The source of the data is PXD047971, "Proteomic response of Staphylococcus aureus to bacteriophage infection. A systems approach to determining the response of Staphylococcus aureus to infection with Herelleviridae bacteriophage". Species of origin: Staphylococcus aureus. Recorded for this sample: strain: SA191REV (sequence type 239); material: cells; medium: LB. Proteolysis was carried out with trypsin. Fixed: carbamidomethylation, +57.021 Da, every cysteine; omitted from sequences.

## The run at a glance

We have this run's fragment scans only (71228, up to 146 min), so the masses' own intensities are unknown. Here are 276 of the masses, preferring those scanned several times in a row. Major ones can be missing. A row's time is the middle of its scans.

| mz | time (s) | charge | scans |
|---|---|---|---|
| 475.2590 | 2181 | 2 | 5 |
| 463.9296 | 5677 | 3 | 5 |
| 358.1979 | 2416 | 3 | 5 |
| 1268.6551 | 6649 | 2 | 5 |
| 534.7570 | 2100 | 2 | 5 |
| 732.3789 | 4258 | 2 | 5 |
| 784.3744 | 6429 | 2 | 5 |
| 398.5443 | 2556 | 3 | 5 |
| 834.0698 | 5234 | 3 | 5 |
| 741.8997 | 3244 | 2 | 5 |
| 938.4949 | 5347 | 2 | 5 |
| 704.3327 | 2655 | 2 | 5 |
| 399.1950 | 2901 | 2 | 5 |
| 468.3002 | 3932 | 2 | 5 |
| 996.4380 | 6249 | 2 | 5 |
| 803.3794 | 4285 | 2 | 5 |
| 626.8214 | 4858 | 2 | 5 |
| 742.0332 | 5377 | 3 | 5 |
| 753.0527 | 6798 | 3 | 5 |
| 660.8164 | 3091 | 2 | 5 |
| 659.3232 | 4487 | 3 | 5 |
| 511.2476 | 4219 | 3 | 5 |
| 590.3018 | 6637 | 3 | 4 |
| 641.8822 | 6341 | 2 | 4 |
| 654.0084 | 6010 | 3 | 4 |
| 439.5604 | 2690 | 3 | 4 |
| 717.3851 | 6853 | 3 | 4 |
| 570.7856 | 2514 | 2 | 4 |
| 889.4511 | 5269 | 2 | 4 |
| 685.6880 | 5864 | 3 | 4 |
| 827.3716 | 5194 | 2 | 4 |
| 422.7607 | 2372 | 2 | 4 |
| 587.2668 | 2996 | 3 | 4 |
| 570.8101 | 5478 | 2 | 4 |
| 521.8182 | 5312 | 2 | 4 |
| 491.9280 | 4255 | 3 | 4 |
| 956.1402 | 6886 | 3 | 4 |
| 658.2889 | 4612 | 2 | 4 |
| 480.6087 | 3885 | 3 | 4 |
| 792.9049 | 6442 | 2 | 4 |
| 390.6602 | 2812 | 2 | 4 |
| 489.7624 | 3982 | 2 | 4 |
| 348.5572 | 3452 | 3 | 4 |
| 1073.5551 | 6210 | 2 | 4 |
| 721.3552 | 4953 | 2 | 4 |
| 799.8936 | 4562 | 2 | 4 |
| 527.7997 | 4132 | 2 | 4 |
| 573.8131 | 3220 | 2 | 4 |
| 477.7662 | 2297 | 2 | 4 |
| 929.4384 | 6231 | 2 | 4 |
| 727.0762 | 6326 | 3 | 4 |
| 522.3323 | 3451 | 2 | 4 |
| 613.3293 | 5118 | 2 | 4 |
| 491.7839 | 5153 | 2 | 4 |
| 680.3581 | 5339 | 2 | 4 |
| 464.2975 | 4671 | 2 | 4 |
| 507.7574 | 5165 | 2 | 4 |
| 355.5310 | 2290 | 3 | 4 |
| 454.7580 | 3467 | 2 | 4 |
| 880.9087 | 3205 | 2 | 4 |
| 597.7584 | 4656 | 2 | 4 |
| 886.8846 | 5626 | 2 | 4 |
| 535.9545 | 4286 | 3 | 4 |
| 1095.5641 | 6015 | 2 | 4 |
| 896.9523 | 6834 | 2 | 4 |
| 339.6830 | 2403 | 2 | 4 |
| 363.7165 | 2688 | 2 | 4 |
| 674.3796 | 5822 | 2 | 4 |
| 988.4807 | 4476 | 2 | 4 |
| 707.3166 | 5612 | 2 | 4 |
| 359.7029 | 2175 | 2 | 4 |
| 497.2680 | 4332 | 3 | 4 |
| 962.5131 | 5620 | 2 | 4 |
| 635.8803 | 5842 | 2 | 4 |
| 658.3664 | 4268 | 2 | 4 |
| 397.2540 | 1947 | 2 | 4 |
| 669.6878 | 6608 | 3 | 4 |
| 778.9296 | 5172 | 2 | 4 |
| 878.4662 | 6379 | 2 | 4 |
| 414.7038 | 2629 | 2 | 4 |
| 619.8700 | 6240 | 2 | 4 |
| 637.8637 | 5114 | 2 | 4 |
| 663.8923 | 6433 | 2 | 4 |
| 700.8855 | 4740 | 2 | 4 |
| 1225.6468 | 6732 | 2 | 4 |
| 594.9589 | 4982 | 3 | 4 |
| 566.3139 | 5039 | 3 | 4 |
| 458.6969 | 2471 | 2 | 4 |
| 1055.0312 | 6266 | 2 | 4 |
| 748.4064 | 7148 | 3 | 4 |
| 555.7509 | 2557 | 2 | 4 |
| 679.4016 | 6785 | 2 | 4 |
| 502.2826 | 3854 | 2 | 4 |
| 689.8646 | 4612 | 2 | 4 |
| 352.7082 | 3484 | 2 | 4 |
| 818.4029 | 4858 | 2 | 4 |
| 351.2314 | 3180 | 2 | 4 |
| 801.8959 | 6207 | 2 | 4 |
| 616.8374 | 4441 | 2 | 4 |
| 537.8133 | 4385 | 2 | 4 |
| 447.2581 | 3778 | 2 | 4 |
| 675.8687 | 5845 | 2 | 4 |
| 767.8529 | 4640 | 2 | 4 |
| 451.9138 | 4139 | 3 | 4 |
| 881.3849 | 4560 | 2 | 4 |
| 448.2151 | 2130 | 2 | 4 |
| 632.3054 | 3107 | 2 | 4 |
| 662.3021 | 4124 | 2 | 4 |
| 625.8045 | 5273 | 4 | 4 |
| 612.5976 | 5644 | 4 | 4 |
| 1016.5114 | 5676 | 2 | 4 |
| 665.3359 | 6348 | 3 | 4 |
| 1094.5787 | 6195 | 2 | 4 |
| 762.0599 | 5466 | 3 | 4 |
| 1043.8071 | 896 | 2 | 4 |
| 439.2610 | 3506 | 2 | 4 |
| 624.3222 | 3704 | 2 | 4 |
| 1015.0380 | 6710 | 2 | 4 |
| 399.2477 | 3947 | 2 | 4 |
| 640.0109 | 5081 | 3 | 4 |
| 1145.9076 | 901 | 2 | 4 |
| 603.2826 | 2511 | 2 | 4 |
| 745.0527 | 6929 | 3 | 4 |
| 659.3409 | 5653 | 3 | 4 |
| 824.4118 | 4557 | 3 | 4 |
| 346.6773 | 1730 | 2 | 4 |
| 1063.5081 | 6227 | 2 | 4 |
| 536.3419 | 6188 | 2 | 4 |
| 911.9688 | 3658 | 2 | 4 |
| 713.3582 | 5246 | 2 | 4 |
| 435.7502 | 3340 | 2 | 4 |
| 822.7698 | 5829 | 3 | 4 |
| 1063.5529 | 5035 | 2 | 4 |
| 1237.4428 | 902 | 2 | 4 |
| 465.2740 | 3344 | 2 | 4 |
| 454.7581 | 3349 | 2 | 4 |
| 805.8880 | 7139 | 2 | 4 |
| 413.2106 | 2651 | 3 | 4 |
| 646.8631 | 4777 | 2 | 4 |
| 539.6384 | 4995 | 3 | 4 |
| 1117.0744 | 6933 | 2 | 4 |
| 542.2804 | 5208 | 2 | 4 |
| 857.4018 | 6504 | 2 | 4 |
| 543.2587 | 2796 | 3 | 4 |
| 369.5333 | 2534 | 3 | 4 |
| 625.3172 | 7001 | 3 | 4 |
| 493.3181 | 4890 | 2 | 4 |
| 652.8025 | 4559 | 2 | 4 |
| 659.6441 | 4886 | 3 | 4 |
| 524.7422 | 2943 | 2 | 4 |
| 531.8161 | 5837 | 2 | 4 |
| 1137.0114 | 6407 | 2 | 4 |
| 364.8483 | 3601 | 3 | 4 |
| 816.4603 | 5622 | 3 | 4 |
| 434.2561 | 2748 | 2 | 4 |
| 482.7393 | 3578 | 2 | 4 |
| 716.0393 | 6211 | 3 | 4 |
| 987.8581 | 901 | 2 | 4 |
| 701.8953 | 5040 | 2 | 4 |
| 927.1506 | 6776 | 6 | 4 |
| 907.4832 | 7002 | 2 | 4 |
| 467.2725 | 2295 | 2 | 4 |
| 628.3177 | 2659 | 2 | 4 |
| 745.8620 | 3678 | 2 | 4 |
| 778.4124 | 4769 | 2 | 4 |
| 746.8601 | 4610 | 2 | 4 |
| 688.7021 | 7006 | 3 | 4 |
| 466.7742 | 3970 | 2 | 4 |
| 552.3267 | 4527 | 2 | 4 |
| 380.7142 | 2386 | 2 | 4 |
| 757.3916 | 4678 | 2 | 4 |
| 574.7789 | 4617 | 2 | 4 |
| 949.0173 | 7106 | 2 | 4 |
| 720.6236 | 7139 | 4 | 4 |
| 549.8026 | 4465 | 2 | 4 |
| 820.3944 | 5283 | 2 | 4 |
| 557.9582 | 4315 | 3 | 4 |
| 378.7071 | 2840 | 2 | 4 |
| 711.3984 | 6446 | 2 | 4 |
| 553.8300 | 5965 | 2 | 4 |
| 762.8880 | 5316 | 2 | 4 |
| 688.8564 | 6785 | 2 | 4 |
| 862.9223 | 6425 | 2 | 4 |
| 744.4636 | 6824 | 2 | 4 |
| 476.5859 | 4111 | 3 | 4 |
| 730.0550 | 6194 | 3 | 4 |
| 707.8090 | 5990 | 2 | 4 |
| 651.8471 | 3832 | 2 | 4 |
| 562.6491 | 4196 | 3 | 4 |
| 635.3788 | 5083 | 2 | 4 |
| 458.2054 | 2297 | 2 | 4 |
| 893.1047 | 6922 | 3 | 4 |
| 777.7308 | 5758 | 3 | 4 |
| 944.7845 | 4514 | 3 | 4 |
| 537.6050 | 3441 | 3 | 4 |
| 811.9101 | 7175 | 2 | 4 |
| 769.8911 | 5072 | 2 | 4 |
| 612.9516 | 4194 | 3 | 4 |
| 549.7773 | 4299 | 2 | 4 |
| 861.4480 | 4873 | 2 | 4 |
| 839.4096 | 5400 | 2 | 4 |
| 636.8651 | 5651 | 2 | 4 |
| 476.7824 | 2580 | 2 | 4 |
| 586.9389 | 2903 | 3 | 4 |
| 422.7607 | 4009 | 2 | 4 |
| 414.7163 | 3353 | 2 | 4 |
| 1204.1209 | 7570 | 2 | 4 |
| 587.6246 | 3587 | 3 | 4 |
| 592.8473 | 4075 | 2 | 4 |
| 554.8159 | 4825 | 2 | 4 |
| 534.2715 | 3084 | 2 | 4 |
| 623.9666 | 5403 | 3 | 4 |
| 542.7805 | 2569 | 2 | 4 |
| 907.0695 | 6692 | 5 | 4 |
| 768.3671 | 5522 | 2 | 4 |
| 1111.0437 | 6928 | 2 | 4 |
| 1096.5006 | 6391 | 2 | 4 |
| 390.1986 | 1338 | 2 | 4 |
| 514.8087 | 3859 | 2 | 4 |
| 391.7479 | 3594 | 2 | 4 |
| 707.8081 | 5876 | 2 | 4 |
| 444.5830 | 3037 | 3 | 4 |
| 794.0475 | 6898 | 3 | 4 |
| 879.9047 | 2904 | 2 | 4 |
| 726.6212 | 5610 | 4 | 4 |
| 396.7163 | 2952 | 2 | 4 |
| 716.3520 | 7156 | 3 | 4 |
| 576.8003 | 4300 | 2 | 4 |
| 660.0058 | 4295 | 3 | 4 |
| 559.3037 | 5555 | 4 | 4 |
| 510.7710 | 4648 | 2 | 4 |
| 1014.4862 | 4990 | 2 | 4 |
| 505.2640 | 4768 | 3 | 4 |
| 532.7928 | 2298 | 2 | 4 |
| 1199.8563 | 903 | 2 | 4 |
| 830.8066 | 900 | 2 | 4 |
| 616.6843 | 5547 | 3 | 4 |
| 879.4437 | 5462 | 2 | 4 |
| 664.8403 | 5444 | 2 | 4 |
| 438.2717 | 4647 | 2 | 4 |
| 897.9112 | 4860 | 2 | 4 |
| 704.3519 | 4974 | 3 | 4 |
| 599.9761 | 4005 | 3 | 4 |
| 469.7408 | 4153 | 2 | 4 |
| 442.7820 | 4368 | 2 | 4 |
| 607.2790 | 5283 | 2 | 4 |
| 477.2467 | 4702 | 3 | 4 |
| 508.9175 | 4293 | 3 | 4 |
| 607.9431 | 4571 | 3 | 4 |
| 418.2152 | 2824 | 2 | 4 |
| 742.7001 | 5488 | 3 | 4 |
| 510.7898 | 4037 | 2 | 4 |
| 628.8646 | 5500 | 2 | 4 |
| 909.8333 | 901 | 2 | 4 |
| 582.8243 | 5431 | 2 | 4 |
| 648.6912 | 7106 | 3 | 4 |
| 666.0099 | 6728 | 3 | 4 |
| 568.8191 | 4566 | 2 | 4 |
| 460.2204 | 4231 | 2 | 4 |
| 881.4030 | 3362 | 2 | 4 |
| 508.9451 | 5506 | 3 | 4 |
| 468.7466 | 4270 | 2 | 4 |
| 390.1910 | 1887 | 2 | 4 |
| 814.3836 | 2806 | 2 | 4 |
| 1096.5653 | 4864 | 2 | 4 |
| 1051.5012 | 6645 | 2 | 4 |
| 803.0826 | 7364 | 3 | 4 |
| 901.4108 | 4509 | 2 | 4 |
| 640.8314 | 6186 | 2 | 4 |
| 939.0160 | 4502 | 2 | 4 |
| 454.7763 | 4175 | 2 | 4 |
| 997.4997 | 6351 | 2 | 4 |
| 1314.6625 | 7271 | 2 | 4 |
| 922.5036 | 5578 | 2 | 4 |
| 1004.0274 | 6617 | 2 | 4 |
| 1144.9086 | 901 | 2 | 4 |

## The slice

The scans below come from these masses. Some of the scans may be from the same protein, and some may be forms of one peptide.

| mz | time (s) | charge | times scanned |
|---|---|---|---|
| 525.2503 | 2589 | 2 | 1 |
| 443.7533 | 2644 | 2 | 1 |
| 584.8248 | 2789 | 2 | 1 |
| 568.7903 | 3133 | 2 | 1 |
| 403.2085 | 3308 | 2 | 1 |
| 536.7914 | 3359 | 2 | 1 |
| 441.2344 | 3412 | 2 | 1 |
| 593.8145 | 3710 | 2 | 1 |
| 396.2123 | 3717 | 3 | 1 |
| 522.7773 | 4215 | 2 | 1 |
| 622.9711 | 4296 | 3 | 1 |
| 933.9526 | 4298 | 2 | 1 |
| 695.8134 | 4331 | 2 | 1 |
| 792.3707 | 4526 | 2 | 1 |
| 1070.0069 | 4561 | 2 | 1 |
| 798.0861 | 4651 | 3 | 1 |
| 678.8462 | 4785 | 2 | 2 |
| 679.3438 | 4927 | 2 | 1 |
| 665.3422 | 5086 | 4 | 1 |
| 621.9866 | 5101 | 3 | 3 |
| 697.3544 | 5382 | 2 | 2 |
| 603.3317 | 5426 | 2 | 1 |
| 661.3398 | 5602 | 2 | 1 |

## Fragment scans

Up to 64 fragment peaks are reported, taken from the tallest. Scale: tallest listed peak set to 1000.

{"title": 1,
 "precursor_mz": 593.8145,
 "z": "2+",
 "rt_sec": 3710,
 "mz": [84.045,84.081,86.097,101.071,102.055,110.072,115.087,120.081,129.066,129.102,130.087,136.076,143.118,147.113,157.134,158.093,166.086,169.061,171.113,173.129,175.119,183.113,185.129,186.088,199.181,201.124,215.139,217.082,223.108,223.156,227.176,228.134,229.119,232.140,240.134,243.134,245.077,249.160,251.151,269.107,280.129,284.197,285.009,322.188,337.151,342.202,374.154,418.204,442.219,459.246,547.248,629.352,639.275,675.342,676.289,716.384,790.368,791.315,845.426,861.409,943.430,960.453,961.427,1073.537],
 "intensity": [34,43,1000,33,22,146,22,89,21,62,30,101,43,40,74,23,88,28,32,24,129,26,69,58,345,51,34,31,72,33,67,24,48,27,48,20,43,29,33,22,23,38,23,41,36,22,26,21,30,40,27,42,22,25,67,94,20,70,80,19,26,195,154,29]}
Assignments:
y1 175.119
y2 322.188
y3 459.246
y5 629.352
y6 716.384
y7 845.426
y8 960.453
y9 1073.537
b2 227.176
b3 342.202
y1-NH3 158.093
y3-NH3 442.219
y8-NH3 943.430
a2 199.181
internal GL-CO 143.118
internal GL 171.113
internal ID-CO 201.124
internal ES 217.082
internal LH-CO 223.156
internal ID 229.119
internal DE 245.077
internal LH 251.151
imm(E-H2O) 84.045
imm(L/I) 86.097
imm(E) 102.055
imm(H) 110.072
imm(F) 120.081
Potential peptides:
1) IIDESGLHFR (50%)
2) LIDESGLHFR (50%)
The sequence fits with Ile and with Leu.

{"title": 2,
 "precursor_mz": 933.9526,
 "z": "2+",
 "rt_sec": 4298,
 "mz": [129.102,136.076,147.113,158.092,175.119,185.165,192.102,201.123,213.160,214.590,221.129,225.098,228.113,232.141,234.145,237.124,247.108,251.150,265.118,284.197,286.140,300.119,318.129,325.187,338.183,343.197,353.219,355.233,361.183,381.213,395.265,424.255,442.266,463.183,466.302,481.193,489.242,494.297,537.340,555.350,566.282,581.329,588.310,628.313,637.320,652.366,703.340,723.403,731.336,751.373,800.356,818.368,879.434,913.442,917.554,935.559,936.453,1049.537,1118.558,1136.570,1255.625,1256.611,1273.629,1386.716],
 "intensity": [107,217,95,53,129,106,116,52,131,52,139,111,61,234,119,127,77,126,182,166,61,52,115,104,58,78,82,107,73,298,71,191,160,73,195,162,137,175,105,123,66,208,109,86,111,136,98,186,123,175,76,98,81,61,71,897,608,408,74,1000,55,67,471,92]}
Assignments:
y1 175.119
y2 232.141
y3 361.183
y4 489.242
y5 588.310
y6 751.373
y7 879.434
y8 936.453
y9 1049.537
y10 1136.570
y11 1273.629
y11²⁺ 637.320
y12 1386.716
b2 265.118
b4 481.193
b6 731.336
b7 818.368
y1-NH3 158.092
y10-H2O 1118.558
y11-H2O 1255.625
y11-NH3 1256.611
y11-H2O²⁺ 628.313
b2-H2O 247.108
b4-H2O 463.183
b7-H2O 800.356
b8-H2O 913.442
a2 237.124
a6 703.340
internal SL 201.123
internal HS 225.098
internal LH 251.150
internal TTD-H2O 300.119
internal TTD 318.129
internal LHS 338.183
imm(Y) 136.076
Potential peptides:
1) YTTDLHSLGQYVQEGR (99%)

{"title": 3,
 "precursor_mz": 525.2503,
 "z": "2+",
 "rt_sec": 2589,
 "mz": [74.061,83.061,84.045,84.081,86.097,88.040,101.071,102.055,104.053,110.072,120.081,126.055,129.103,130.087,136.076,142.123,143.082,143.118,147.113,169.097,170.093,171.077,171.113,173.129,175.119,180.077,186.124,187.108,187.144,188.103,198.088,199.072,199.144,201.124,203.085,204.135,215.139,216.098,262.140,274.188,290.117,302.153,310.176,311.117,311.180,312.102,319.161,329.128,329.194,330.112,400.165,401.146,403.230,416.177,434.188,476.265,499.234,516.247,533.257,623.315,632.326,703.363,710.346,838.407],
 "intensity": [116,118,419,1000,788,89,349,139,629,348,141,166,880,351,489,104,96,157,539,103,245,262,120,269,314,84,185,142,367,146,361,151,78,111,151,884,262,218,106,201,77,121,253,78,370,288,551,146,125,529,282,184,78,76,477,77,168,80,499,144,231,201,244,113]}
Assignments:
y1 147.113
y2 204.135
y3 319.161
y4 434.188
y5 533.257
y6 632.326
y7 703.363
b2 216.098
y1-H2O 129.103
y1-NH3 130.087
y2-H2O 186.124
y2-NH3 187.108
y4-H2O 416.177
b2-H2O 198.088
b2-NH3 199.072
b3-H2O 329.128
b3-NH3 330.112
b4-H2O 400.165
b4-NH3 401.146
b5-H2O 499.234
a1 101.071
a2 188.103
precursor-H2O²⁺ 516.247
internal AV-CO 143.118
internal AV 171.113
internal VV 199.144
internal MA 203.085
internal SMA 290.117
internal MAV 302.153
imm(Q-NH3) 84.045
imm(K-NH3) 84.081
imm(D) 88.040
imm(M) 104.053
Potential peptides:
1) QSMAVVDDGK (99%)

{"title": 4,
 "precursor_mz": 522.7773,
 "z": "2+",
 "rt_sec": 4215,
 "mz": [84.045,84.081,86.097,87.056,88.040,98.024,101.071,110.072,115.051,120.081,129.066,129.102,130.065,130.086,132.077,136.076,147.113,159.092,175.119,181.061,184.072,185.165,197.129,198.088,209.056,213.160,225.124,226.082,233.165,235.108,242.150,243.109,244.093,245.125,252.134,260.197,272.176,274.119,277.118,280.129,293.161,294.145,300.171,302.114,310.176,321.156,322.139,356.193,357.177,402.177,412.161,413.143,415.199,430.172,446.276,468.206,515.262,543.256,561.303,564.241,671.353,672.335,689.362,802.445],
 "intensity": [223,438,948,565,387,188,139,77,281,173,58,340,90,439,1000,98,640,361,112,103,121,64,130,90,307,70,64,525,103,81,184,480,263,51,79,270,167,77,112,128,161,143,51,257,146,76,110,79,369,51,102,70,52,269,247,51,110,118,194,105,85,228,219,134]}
Assignments:
y1 147.113
y2 260.197
y3 446.276
y4 561.303
y5 689.362
y6 802.445
b2 243.109
b3 356.193
y1-H2O 129.102
y1-NH3 130.086
y5-H2O 671.353
y5-NH3 672.335
b2-NH3 226.082
a1 87.056
internal QI 242.150
internal QD 244.093
internal WI-CO 272.176
internal DW-CO 274.119
internal WI 300.171
internal DW 302.114
internal IQD 357.177
internal DWI 415.199
internal QDW 430.172
internal IQDW 543.256
imm(Q-NH3) 84.045
imm(K-NH3) 84.081
imm(L/I) 86.097
imm(D) 88.040
imm(Q) 101.071
imm(W) 159.092
Potential peptides:
1) NQIQDWIK (99%)

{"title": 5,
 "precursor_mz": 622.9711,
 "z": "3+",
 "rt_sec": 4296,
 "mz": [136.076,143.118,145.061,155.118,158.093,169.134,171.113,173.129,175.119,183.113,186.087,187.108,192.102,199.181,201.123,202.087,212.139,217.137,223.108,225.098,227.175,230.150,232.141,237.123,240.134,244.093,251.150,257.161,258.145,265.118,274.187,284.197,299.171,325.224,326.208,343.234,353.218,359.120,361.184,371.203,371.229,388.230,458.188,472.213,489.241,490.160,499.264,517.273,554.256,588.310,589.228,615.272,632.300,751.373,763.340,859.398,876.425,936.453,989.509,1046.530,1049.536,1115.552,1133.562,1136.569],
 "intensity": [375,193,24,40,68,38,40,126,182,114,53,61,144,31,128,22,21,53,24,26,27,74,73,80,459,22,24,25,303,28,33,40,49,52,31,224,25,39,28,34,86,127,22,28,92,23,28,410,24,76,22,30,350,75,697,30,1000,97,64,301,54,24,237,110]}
Same neutral mass as scan 2, in a different charge state and at about the same time. The peaks in common include that scan's y2, y3, y4, y5, y6, y8, y9 and y10.
Assignments:
y1 175.119
y2 232.141
y3 361.184
y4 489.241
y5 588.310
y6 751.373
y8 936.453
y9 1049.536
y10 1136.569
b2 265.118
y1-NH3 158.093
y4-NH3 472.213
a2 237.123
imm(Y) 136.076
Potential peptides:
1) YTTDLHSLGQYVQEGR (99%)

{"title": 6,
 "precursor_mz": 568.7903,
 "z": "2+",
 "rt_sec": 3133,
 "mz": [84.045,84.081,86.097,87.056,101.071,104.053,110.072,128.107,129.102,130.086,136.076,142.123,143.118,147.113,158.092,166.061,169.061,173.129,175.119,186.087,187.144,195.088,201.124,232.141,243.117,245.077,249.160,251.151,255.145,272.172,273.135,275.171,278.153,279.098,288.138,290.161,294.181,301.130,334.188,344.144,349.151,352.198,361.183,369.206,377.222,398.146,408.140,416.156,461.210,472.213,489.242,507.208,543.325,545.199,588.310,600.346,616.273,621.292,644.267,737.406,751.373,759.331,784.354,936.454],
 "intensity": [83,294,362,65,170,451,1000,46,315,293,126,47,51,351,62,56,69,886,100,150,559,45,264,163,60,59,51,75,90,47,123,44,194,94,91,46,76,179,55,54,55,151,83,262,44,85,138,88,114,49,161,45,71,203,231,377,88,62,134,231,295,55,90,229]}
Compared with scan 2, the neutral mass is about 730.32 Da lighter. Recurring here: that scan's y1, y2, y3, y4, y5, y6 and y8.
Assignments:
y1 175.119
y2 232.141
y3 361.183
y4 489.242
y5 588.310
y6 751.373
y8 936.454
b2 201.124
y1-NH3 158.092
y4-NH3 472.213
a2 173.129
internal GQY 349.151
imm(E-H2O) 84.045
imm(L/I) 86.097
imm(Q) 101.071
imm(Y) 136.076
Potential peptides:
1) SLGQYVQEGR (99%)

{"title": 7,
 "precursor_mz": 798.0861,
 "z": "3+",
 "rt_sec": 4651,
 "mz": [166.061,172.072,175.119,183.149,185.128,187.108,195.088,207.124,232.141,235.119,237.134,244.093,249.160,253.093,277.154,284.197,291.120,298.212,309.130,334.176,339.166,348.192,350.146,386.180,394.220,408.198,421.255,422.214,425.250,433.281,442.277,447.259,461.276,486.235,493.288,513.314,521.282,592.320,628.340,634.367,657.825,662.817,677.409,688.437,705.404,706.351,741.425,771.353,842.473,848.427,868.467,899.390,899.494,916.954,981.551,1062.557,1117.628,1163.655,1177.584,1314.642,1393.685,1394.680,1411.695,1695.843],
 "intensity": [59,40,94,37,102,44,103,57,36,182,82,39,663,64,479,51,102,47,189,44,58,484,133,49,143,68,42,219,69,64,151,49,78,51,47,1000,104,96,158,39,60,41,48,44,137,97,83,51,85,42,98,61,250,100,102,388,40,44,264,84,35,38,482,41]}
Assignments:
y1 175.119
y2 232.141
y4 442.277
y5 513.314
y6 628.340
y7 741.425
y8 842.473
y9 899.494
y10 1062.557
y11 1177.584
y12 1314.642
y12²⁺ 657.825
y13 1411.695
y13²⁺ 706.351
y16 1695.843
y16²⁺ 848.427
y17²⁺ 916.954
b2 277.154
b3 348.192
b4 461.276
b8 868.467
b9 981.551
y4-NH3 425.250
y13-H2O 1393.685
y13-NH3 1394.680
a2 249.160
a4 433.281
internal GN 172.072
internal IA 185.128
internal HG 195.088
internal PH-CO 207.124
internal PH 235.119
internal VH 237.134
internal HD 253.093
internal ALV 284.197
internal IAL 298.212
internal HGN 309.130
internal PHD 350.146
internal VHGN 408.198
internal ALVH 421.255
internal HGNI 422.214
Potential peptides:
1) YIALVHGNIPHDYGTIDAPIGR (99%)

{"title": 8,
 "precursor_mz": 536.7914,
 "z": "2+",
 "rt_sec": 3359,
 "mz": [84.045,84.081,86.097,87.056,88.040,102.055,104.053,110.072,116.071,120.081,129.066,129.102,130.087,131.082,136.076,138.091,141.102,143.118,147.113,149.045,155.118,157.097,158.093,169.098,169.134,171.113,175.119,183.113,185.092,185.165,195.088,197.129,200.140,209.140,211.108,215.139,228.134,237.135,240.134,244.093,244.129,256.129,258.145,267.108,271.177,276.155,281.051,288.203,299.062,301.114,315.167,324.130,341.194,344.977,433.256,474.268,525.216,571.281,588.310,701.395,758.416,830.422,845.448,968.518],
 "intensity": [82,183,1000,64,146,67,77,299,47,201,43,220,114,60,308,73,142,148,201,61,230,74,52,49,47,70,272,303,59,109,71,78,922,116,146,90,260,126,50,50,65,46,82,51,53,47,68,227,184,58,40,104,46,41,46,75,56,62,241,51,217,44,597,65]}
Assignments:
y1 175.119
y2 288.203
y4 474.268
y5 588.310
y6 701.395
y7 758.416
y8 845.448
b2 228.134
b3 315.167
y1-NH3 158.093
y2-NH3 271.177
y5-NH3 571.281
b2-NH3 211.108
a1 87.056
a2 200.140
internal GI-CO 143.118
internal GI 171.113
internal LSG-H2O 240.134
internal LSG 258.145
internal NGE 301.114
imm(E-H2O) 84.045
imm(L/I) 86.097
imm(E) 102.055
Potential peptides:
1) NLSGINGEIR (99%)

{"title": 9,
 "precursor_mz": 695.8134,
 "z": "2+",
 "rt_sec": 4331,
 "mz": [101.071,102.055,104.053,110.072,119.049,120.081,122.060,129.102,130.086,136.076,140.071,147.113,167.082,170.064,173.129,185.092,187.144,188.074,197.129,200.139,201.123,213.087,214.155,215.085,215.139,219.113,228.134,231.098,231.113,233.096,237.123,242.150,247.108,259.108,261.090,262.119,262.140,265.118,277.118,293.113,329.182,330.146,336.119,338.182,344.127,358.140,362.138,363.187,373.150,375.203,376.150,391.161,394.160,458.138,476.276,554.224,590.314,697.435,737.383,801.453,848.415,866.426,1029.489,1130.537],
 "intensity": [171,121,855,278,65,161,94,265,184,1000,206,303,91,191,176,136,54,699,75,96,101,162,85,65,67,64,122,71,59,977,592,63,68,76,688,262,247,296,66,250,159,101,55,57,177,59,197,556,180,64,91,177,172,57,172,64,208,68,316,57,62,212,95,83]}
Assignments:
y1 147.113
y2 262.140
y3 363.187
y4 476.276
y5 590.314
y6 737.383
y7 866.426
y8 1029.489
y9 1130.537
b2 261.090
b3 362.138
y1-H2O 129.102
y1-NH3 130.086
y7-H2O 848.415
b3-H2O 344.127
a2 233.096
internal IT-CO 187.144
internal IT-H2O 197.129
internal NI-CO 200.139
internal ET-H2O 213.087
internal IT 215.139
internal NI 228.134
internal ET 231.098
internal TY-CO 237.123
internal TY-H2O 247.108
internal EF-H2O 259.108
internal FN 262.119
internal TY 265.118
internal EF 277.118
internal YE 293.113
internal NIT 329.182
internal EFN-H2O 373.150
internal FNI 375.203
internal ETY-H2O 376.150
internal EFN 391.161
internal ETY 394.160
internal YEFN 554.224
imm(E) 102.055
imm(M) 104.053
imm(F) 120.081
imm(Y) 136.076
Potential peptides:
1) METYEFNITDK (99%)

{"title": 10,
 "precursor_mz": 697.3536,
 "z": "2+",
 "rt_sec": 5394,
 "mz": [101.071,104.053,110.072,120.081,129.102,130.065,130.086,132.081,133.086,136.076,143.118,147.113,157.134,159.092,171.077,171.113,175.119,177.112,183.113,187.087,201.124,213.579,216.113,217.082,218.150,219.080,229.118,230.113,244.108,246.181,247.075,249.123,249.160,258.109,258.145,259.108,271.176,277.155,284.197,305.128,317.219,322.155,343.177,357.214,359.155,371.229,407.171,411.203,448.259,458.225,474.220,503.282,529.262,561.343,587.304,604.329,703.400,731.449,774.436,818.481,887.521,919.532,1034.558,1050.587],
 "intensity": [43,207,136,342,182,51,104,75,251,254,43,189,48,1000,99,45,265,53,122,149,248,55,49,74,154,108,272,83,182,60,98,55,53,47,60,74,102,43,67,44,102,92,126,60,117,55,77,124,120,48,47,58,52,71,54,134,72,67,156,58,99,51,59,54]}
Assignments:
y1 147.113
y2 218.150
y3 317.219
y4 448.259
y5 561.343
y7 731.449
y8 818.481
y9 919.532
y10 1034.558
b2 229.118
y1-H2O 129.102
y1-NH3 130.086
a2 201.124
internal SGL 258.145
internal GLL 284.197
internal SGLL 371.229
imm(M) 104.053
Potential peptides:
1) IDMDTSGLLMVAK (99%)

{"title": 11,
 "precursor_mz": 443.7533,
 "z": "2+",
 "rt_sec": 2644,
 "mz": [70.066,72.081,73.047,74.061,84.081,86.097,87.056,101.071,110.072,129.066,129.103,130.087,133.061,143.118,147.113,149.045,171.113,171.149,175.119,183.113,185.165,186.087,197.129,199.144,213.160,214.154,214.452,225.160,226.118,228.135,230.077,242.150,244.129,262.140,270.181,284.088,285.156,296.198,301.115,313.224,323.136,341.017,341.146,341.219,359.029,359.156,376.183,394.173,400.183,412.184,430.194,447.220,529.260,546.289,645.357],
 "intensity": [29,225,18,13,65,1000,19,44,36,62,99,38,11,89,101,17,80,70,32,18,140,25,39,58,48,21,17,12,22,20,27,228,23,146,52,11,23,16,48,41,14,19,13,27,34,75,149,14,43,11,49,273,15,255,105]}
Assignments:
y1 147.113
y2 262.140
y3 376.183
y4 447.220
y5 546.289
y6 645.357
b2 129.066
b3 242.150
b4 341.219
y1-H2O 129.103
y1-NH3 130.087
y2-H2O 244.129
y3-NH3 359.156
y4-NH3 430.194
y5-NH3 529.260
a2 101.071
a3 214.154
a4 313.224
internal GL-CO 143.118
internal GL 171.113
internal VV-CO 171.149
internal LV-CO 185.165
internal AN 186.087
internal VV 199.144
internal LV 213.160
internal ND 230.077
internal GLV 270.181
internal VAN 285.156
internal AND 301.115
internal VAND 400.183
imm(V) 72.081
imm(K-NH3) 84.081
imm(L/I) 86.097
imm(N) 87.056
Potential peptides:
1) AGLVVANDK (99%)

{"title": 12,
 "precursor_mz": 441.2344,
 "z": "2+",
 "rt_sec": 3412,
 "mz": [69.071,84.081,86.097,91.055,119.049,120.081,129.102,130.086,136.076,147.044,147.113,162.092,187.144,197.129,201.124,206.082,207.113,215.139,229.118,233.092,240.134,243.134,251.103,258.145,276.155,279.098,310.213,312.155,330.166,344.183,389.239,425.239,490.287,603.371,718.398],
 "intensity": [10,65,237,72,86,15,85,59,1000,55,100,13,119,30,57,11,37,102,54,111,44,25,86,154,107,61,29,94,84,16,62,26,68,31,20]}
Assignments:
y1 147.113
y2 276.155
y3 389.239
y4 490.287
y5 603.371
y6 718.398
b2 279.098
y1-H2O 129.102
y1-NH3 130.086
y2-H2O 258.145
a2 251.103
internal IT-CO 187.144
internal IT-H2O 197.129
internal DI-CO 201.124
internal IT 215.139
internal DI 229.118
internal IE 243.134
internal DIT-H2O 312.155
internal DIT 330.166
internal TIE 344.183
imm(K-NH3) 84.081
imm(L/I) 86.097
imm(Y) 136.076
Potential peptides:
1) YDITIEK (99%)

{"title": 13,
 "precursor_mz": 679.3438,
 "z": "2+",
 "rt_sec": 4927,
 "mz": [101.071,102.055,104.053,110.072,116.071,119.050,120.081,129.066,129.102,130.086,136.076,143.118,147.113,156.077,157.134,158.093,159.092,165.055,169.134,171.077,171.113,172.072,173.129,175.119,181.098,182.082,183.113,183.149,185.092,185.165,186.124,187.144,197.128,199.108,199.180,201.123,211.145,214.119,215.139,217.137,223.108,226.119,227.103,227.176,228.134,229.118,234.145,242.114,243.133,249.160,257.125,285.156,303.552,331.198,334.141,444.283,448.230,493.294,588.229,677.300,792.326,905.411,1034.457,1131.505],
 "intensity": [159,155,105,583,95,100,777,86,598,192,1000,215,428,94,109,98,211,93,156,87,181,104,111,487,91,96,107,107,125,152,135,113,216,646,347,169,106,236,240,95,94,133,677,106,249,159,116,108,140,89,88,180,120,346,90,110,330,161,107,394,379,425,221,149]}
Assignments:
y1 175.119
y3 448.230
y5 677.300
y6 792.326
y7 905.411
y8 1034.457
y9 1131.505
b2 227.176
y1-NH3 158.093
a2 199.180
imm(E) 102.055
imm(W) 159.092
Potential peptides:
1) LLPELN[Deamidated]NDWSR (98%)

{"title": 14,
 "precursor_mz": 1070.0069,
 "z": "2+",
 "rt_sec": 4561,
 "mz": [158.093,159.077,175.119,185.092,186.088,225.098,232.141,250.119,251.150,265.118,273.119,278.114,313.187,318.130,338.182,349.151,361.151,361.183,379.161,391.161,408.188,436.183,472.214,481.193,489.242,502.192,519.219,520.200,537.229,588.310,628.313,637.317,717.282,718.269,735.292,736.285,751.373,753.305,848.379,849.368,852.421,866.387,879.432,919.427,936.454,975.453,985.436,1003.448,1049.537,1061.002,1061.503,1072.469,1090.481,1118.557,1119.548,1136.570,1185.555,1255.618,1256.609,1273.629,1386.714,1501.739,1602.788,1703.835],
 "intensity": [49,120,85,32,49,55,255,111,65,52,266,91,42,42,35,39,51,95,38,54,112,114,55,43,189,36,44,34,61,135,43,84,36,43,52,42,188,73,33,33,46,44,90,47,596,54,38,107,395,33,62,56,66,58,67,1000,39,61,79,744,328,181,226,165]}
Relative to scan 5, the neutral mass is about 272.11 Da heavier. Recurring here: that scan's y2, y3, y4, y5, y6, y8, y9 and y10. Shifted by that mass: that scan's b2 to 537.229 (b5 here).
Assignments:
y1 175.119
y2 232.141
y3 361.183
y4 489.242
y5 588.310
y6 751.373
y7 879.432
y8 936.454
y9 1049.537
y10 1136.570
y11 1273.629
y11²⁺ 637.317
y12 1386.714
y13 1501.739
y14 1602.788
y15 1703.835
y15²⁺ 852.421
b2 159.077
b3 273.119
b4 436.183
b5 537.229
b7 753.305
b8 866.387
b9 1003.448
b10 1090.481
y1-NH3 158.093
y4-NH3 472.214
y8-NH3 919.427
y10-H2O 1118.557
y10-NH3 1119.548
y11-H2O 1255.618
y11-NH3 1256.609
y11-H2O²⁺ 628.313
b5-H2O 519.219
b5-NH3 520.200
b7-H2O 735.292
b7-NH3 736.285
b8-H2O 848.379
b8-NH3 849.368
b9-H2O 985.436
b10-H2O 1072.469
b11-H2O 1185.555
a4 408.188
a9 975.453
precursor-H2O²⁺ 1061.002
precursor-NH3²⁺ 1061.503
internal AN 186.088
internal HS 225.098
internal NY-CO 250.119
internal LH 251.150
internal YT 265.118
internal NY 278.114
internal TTD 318.130
internal LHS 338.182
internal ANY 349.151
internal NYT-H2O 361.151
internal NYT 379.161
internal YTTD 481.193
Potential peptides:
1) SANYTTDLHSLGQYVQEGR (99%)

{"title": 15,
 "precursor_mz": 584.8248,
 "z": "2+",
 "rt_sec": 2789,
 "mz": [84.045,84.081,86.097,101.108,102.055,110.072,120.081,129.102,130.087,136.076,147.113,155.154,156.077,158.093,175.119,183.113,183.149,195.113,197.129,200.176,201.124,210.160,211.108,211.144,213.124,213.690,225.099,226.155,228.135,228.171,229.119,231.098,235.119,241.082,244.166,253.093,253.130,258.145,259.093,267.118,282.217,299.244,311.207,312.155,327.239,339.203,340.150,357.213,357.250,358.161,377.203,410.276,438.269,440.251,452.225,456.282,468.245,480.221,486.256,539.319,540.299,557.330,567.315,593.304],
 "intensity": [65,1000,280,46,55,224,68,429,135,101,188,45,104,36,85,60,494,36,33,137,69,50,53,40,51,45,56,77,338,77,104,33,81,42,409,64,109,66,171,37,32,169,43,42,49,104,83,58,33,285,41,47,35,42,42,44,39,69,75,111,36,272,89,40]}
Assignments:
y1 147.113
y3 377.203
b2 228.135
b4 480.221
b5 593.304
y1-H2O 129.102
y1-NH3 130.087
y2-H2O 258.145
y5-H2O 557.330
b2-NH3 211.108
a4 452.225
imm(E-H2O) 84.045
imm(K-NH3) 84.081
imm(L/I) 86.097
imm(K) 101.108
imm(E) 102.055
imm(H) 110.072
Potential peptides:
1) LNDHIVVTEK picked at isotope +1 (98%)

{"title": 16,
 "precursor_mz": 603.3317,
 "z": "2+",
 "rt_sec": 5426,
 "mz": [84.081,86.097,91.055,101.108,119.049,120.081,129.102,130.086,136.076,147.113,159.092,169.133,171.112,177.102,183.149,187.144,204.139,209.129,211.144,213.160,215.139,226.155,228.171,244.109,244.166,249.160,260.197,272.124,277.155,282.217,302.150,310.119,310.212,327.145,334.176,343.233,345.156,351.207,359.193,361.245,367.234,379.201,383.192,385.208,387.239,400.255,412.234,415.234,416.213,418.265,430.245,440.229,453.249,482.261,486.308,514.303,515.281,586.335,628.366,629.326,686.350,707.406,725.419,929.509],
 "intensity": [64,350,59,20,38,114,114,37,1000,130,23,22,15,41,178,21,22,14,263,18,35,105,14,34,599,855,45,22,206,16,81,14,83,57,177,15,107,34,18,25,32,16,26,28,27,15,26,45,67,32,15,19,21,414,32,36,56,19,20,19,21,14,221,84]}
Assignments:
y1 147.113
y2 244.166
y3 359.193
y4 416.213
y5 515.281
y6 628.366
y7 725.419
y9 929.509
b2 277.155
b3 334.176
y1-H2O 129.102
y1-NH3 130.086
y2-H2O 226.155
y7-H2O 707.406
a2 249.160
internal IG 171.112
internal PL-CO 183.149
internal PL 211.144
internal LV 213.160
internal VGD 272.124
internal GFP 302.150
internal PLV 310.212
internal PLVG 367.234
internal LVGD 385.208
internal IGFP 415.234
internal PLVGD 482.261
imm(K-NH3) 84.081
imm(L/I) 86.097
imm(K) 101.108
imm(F) 120.081
imm(Y) 136.076
Potential peptides:
1) YIGFPLVGDPK (99%)

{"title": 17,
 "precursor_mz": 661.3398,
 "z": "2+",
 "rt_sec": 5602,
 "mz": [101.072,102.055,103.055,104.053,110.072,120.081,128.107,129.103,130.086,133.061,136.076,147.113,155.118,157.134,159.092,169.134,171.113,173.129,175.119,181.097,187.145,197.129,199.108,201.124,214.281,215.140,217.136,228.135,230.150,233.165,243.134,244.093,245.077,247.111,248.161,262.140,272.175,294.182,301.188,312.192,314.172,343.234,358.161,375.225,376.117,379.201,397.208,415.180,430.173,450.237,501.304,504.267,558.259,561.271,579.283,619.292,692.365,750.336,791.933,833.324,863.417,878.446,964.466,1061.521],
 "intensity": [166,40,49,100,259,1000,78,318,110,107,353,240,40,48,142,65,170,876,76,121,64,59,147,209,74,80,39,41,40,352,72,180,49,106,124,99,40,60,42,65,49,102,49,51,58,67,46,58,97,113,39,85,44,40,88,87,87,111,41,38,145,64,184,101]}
Assignments:
y1 147.113
y2 262.140
y3 375.225
y4 504.267
y5 619.292
y6 750.336
y7 863.417
y8 964.466
y9 1061.521
y1-H2O 129.103
y1-NH3 130.086
a2 233.165
internal IPT-H2O 294.182
internal IPT 312.192
internal DEL 358.161
internal MDE 376.117
internal PTLMD 558.259
imm(E) 102.055
imm(M) 104.053
imm(F) 120.081
Potential peptides:
1) FIPTLMDELDK (99%)
Looks chimeric with: TVDQWIEAMTK, charge 2, m/z 661.32; its peaks: b2 201.124, y2 248.161, y3 379.201, y4 450.237, y5 579.283, y6 692.365, y7 878.446

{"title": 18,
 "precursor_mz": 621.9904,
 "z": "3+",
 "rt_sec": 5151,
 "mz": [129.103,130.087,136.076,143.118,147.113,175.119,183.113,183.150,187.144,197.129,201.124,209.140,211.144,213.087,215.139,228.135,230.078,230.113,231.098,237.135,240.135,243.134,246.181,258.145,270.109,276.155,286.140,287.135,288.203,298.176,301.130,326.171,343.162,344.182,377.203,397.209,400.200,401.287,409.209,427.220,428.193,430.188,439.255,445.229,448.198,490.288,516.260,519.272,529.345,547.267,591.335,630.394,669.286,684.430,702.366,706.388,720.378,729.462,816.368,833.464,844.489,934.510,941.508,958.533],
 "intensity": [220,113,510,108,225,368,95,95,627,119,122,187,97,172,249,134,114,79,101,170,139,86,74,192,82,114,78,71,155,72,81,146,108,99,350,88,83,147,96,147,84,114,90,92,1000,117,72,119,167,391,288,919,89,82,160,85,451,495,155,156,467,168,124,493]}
Assignments:
y1 147.113
y2 276.155
y3 377.203
y4 490.288
y5 591.335
y6 720.378
y7 833.464
y8 934.510
b3 448.198
b4 547.267
b7 816.368
y1-H2O 129.103
y1-NH3 130.087
y2-H2O 258.145
y4-NH3²⁺ 237.135
y6-H2O 702.366
b3-H2O 430.188
a4 519.272
internal PDG 270.109
internal DGI 286.140
internal TIE-H2O 326.171
internal TIE 344.182
internal YHV 400.200
internal TIET 445.229
imm(Y) 136.076
Potential peptides:
1) FYHVPDGITIETLTEK picked at isotope +1 (99%)

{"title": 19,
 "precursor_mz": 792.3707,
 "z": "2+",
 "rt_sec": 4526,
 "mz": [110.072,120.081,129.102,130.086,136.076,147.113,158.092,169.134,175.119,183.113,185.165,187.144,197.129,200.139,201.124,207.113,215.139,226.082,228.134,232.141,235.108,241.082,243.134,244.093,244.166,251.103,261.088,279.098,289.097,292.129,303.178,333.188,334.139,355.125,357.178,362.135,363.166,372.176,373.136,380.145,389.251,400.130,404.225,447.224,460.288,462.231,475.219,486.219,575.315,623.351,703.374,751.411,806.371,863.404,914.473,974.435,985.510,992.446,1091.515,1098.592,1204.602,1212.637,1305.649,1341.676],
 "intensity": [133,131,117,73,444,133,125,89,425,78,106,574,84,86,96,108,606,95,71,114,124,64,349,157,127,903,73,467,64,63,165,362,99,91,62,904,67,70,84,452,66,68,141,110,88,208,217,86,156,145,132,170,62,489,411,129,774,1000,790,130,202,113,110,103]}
Assignments:
y1 175.119
y2 232.141
y3 333.188
y4 462.231
y5 575.315
y6 703.374
y7 863.404
y8 992.446
y9 1091.515
y10 1204.602
y11 1305.649
b2 279.098
b3 380.145
y1-NH3 158.092
y8-H2O 974.435
b2-H2O 261.088
b3-H2O 362.135
b4-H2O 475.219
a2 251.103
internal TL-CO 187.144
internal TL-H2O 197.129
internal TL 215.139
internal CQ 289.097
imm(Y) 136.076
Potential peptides:
1) DYTLVECQLETGR (99%)
Looks chimeric with: LEENIAYQYATIR, charge 2, m/z 792.41; its peaks: b2 243.134, b3 372.176, y3 389.251, y4 460.288, b4 486.219, y5 623.351, y6 751.411, y7 914.473, y8 985.510, y9 1098.592, y10 1212.637, y11 1341.676

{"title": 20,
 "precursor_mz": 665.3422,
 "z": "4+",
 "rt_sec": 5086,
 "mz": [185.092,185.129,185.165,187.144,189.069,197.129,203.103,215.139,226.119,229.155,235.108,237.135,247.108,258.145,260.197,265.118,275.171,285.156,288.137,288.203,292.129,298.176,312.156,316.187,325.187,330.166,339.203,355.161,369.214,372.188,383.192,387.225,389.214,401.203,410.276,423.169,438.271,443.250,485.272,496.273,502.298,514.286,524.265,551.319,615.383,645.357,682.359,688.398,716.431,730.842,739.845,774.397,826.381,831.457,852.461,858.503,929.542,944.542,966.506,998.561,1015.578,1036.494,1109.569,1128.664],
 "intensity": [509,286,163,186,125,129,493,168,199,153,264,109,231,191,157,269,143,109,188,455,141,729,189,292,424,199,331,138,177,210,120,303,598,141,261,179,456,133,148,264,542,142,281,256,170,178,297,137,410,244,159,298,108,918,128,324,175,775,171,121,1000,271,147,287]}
Assignments:
y2 260.197
y4 551.319
y5 682.359
y7 852.461
y8 966.506
b2 189.069
b3 288.137
b5 524.265
b14²⁺ 739.845
b14-H2O²⁺ 730.842
a5 496.273
Potential peptides:
1) GMVVHPSPGHYTNTLVNGLMYQIK picked at isotope +2 (90%)

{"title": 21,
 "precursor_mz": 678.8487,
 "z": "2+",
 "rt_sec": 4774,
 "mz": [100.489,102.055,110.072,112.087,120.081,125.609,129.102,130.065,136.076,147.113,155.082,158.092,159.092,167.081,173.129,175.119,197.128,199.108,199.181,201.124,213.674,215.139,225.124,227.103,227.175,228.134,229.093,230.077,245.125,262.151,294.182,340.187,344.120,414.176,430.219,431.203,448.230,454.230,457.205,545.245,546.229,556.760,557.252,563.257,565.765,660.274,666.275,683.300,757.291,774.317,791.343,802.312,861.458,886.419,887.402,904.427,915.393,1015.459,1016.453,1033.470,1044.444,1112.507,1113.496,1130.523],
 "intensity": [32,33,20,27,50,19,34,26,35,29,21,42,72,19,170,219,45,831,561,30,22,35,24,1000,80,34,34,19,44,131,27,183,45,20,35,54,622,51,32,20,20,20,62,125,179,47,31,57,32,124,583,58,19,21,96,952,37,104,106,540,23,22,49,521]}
Against scan 13, the neutral mass is about 0.99 Da lighter. Shared peaks include scan 13's b2, y1 and y3. Moved by the same mass: scan 13's y6 to 791.343, y7 to 904.427, y8 to 1033.470, y9 to 1130.523.
Assignments:
y1 175.119
y2 262.151
y3 448.230
y4 563.257
y6 791.343
y7 904.427
y8 1033.470
y9 1130.523
y9²⁺ 565.765
b2 227.175
y1-NH3 158.092
y2-NH3 245.125
y3-H2O 430.219
y3-NH3 431.203
y4-H2O 545.245
y4-NH3 546.229
y5-NH3 660.274
y6-NH3 774.317
y7-H2O 886.419
y7-NH3 887.402
y8-H2O 1015.459
y8-NH3 1016.453
y9-H2O 1112.507
y9-NH3 1113.496
y9-H2O²⁺ 556.760
y9-NH3²⁺ 557.252
a2 199.181
internal PE-CO 199.108
internal PE 227.103
internal LN 228.134
internal NN 229.093
internal ND 230.077
internal LPE 340.187
internal NND 344.120
internal PELN 454.230
internal LNND 457.205
internal PELNND 683.300
imm(E) 102.055
imm(R-NH3) 112.087
imm(W) 159.092
Potential peptides:
1) LLPELNNDWSR (99%)

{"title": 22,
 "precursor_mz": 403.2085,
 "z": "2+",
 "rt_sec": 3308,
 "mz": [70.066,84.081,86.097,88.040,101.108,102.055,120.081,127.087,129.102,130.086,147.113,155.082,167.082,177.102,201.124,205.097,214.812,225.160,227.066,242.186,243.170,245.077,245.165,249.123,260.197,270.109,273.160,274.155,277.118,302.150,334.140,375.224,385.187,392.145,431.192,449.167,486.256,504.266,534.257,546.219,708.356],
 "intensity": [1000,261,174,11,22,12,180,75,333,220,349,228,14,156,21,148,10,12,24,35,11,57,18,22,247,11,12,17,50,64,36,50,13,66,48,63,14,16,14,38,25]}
Assignments:
y1 147.113
y2 260.197
y3 375.224
y4 504.266
y6 708.356
b2 155.082
b3 302.150
b4 431.192
b5 546.219
y1-H2O 129.102
y1-NH3 130.086
y2-H2O 242.186
y2-NH3 243.170
y4-H2O 486.256
a2 127.087
a3 274.155
internal GF-CO 177.102
internal GF 205.097
internal ED-H2O 227.066
internal ED 245.077
internal FE-CO 249.123
internal FE 277.118
internal GFE 334.140
internal FED 392.145
internal GFED 449.167
imm(P) 70.066
imm(K-NH3) 84.081
imm(L/I) 86.097
imm(D) 88.040
imm(K) 101.108
imm(E) 102.055
imm(F) 120.081
Potential peptides:
1) PGFEDLK (99%)

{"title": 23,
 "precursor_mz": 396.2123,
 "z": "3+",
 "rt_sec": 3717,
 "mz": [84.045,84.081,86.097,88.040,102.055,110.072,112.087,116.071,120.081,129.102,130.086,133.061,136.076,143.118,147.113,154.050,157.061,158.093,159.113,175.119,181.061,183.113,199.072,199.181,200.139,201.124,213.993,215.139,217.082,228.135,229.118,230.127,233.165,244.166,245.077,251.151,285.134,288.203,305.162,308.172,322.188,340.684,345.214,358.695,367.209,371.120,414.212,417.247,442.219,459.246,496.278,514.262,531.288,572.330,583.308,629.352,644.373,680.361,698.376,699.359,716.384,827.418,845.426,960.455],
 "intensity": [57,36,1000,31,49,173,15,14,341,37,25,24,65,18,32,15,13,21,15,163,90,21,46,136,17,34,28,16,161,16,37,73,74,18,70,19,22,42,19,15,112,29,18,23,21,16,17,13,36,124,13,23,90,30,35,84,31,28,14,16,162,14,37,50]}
Assignments:
y1 175.119
y2 322.188
y3 459.246
y3²⁺ 230.127
y4 572.330
y5 629.352
y6 716.384
y6²⁺ 358.695
y7 845.426
y8 960.455
y1-NH3 158.093
y2-NH3 305.162
y3-NH3 442.219
y6-H2O 698.376
y6-NH3 699.359
y7-H2O 827.418
y7-H2O²⁺ 414.212
a2 199.181
internal ES-H2O 199.072
internal ID-CO 201.124
internal ES 217.082
internal ID 229.118
internal DE 245.077
internal LH 251.151
internal HF 285.134
internal GLH 308.172
imm(E-H2O) 84.045
imm(L/I) 86.097
imm(D) 88.040
imm(E) 102.055
imm(H) 110.072
imm(R-NH3) 112.087
imm(F) 120.081
Potential peptides:
1) IIDESGLHFR (50%)
2) LIDESGLHFR (50%)
The sequence fits with Ile and with Leu.

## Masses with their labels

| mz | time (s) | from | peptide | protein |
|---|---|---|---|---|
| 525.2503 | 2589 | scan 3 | QSMAVVDDGK | Pseudouridine synthase (A0A0H3JRZ9) |
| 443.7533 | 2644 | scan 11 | AGLVVANDK | Pseudouridine synthase (A0A0H3JRZ9) |
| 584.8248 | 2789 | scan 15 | LNDHIVVTEK picked at isotope +1 | Pseudouridine synthase (A0A0H3JRZ9) |
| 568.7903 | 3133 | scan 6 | SLGQYVQEGR | pgi |
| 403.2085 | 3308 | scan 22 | PGFEDLK | pgi |
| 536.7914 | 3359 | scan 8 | NLSGINGEIR | Pseudouridine synthase (A0A0H3JRZ9) |
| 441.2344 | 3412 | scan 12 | YDITIEK | pgi |
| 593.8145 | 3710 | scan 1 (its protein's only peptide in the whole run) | IIDESGLHFR (I or L uncertain) | Thiamine-binding protein (W8TWR9) (rests on one peptide) |
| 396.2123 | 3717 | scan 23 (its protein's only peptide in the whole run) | IIDESGLHFR (I or L uncertain) | Thiamine-binding protein (W8TWR9) (rests on one peptide) |
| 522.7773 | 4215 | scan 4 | NQIQDWIK | Pseudouridine synthase (A0A0H3JRZ9) |
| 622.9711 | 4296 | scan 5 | YTTDLHSLGQYVQEGR | pgi |
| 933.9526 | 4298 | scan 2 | YTTDLHSLGQYVQEGR | pgi |
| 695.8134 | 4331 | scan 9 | METYEFNITDK | Pseudouridine synthase (A0A0H3JRZ9) |
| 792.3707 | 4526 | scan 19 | DYTLVECQLETGR | Pseudouridine synthase (A0A0H3JRZ9) |
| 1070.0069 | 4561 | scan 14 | SANYTTDLHSLGQYVQEGR | pgi |
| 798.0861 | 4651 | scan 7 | YIALVHGNIPHDYGTIDAPIGR | Pseudouridine synthase (A0A0H3JRZ9) |
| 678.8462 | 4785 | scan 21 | LLPELNNDWSR | Pseudouridine synthase (A0A0H3JRZ9) |
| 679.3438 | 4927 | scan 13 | LLPELN[Deamidated]NDWSR | Pseudouridine synthase (A0A0H3JRZ9) |
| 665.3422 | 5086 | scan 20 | GMVVHPSPGHYTNTLVNGLMYQIK picked at isotope +2 | Pseudouridine synthase (A0A0H3JRZ9) |
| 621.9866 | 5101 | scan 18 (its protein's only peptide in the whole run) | FYHVPDGITIETLTEK picked at isotope +1 | Thiamine-binding protein (W8TWR9) (rests on one peptide) |
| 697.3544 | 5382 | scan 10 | IDMDTSGLLMVAK | Pseudouridine synthase (A0A0H3JRZ9) |
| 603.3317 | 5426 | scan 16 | YIGFPLVGDPK | Pseudouridine synthase (A0A0H3JRZ9) |
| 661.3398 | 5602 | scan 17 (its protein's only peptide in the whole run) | FIPTLMDELDK | ecfT (rests on one peptide) |

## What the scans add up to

- Scans 1, 18 and 23: 2 peptides of Thiamine-binding protein (ACR79_03010, W8TWR9). These scans cover residues 30-39 and 79-94 of its 97 residues.
- Scans 2, 5, 6, 12, 14 and 22: 5 peptides of Glucose-6-phosphate isomerase (pgi, P64194). These scans cover residues 298-316, 331-337 and 430-436 of its 443 residues.
- Scans 3, 4, 7, 8, 9, 10, 11, 13, 15, 16, 19, 20 and 21: 12 peptides of Pseudouridine synthase (SAV1197, A0A0H3JRZ9). These scans cover residues 1-11, 21-48, 58-67, 98-131, 138-150, 171-192, 198-207, 221-233 and 243-253 of its 305 residues.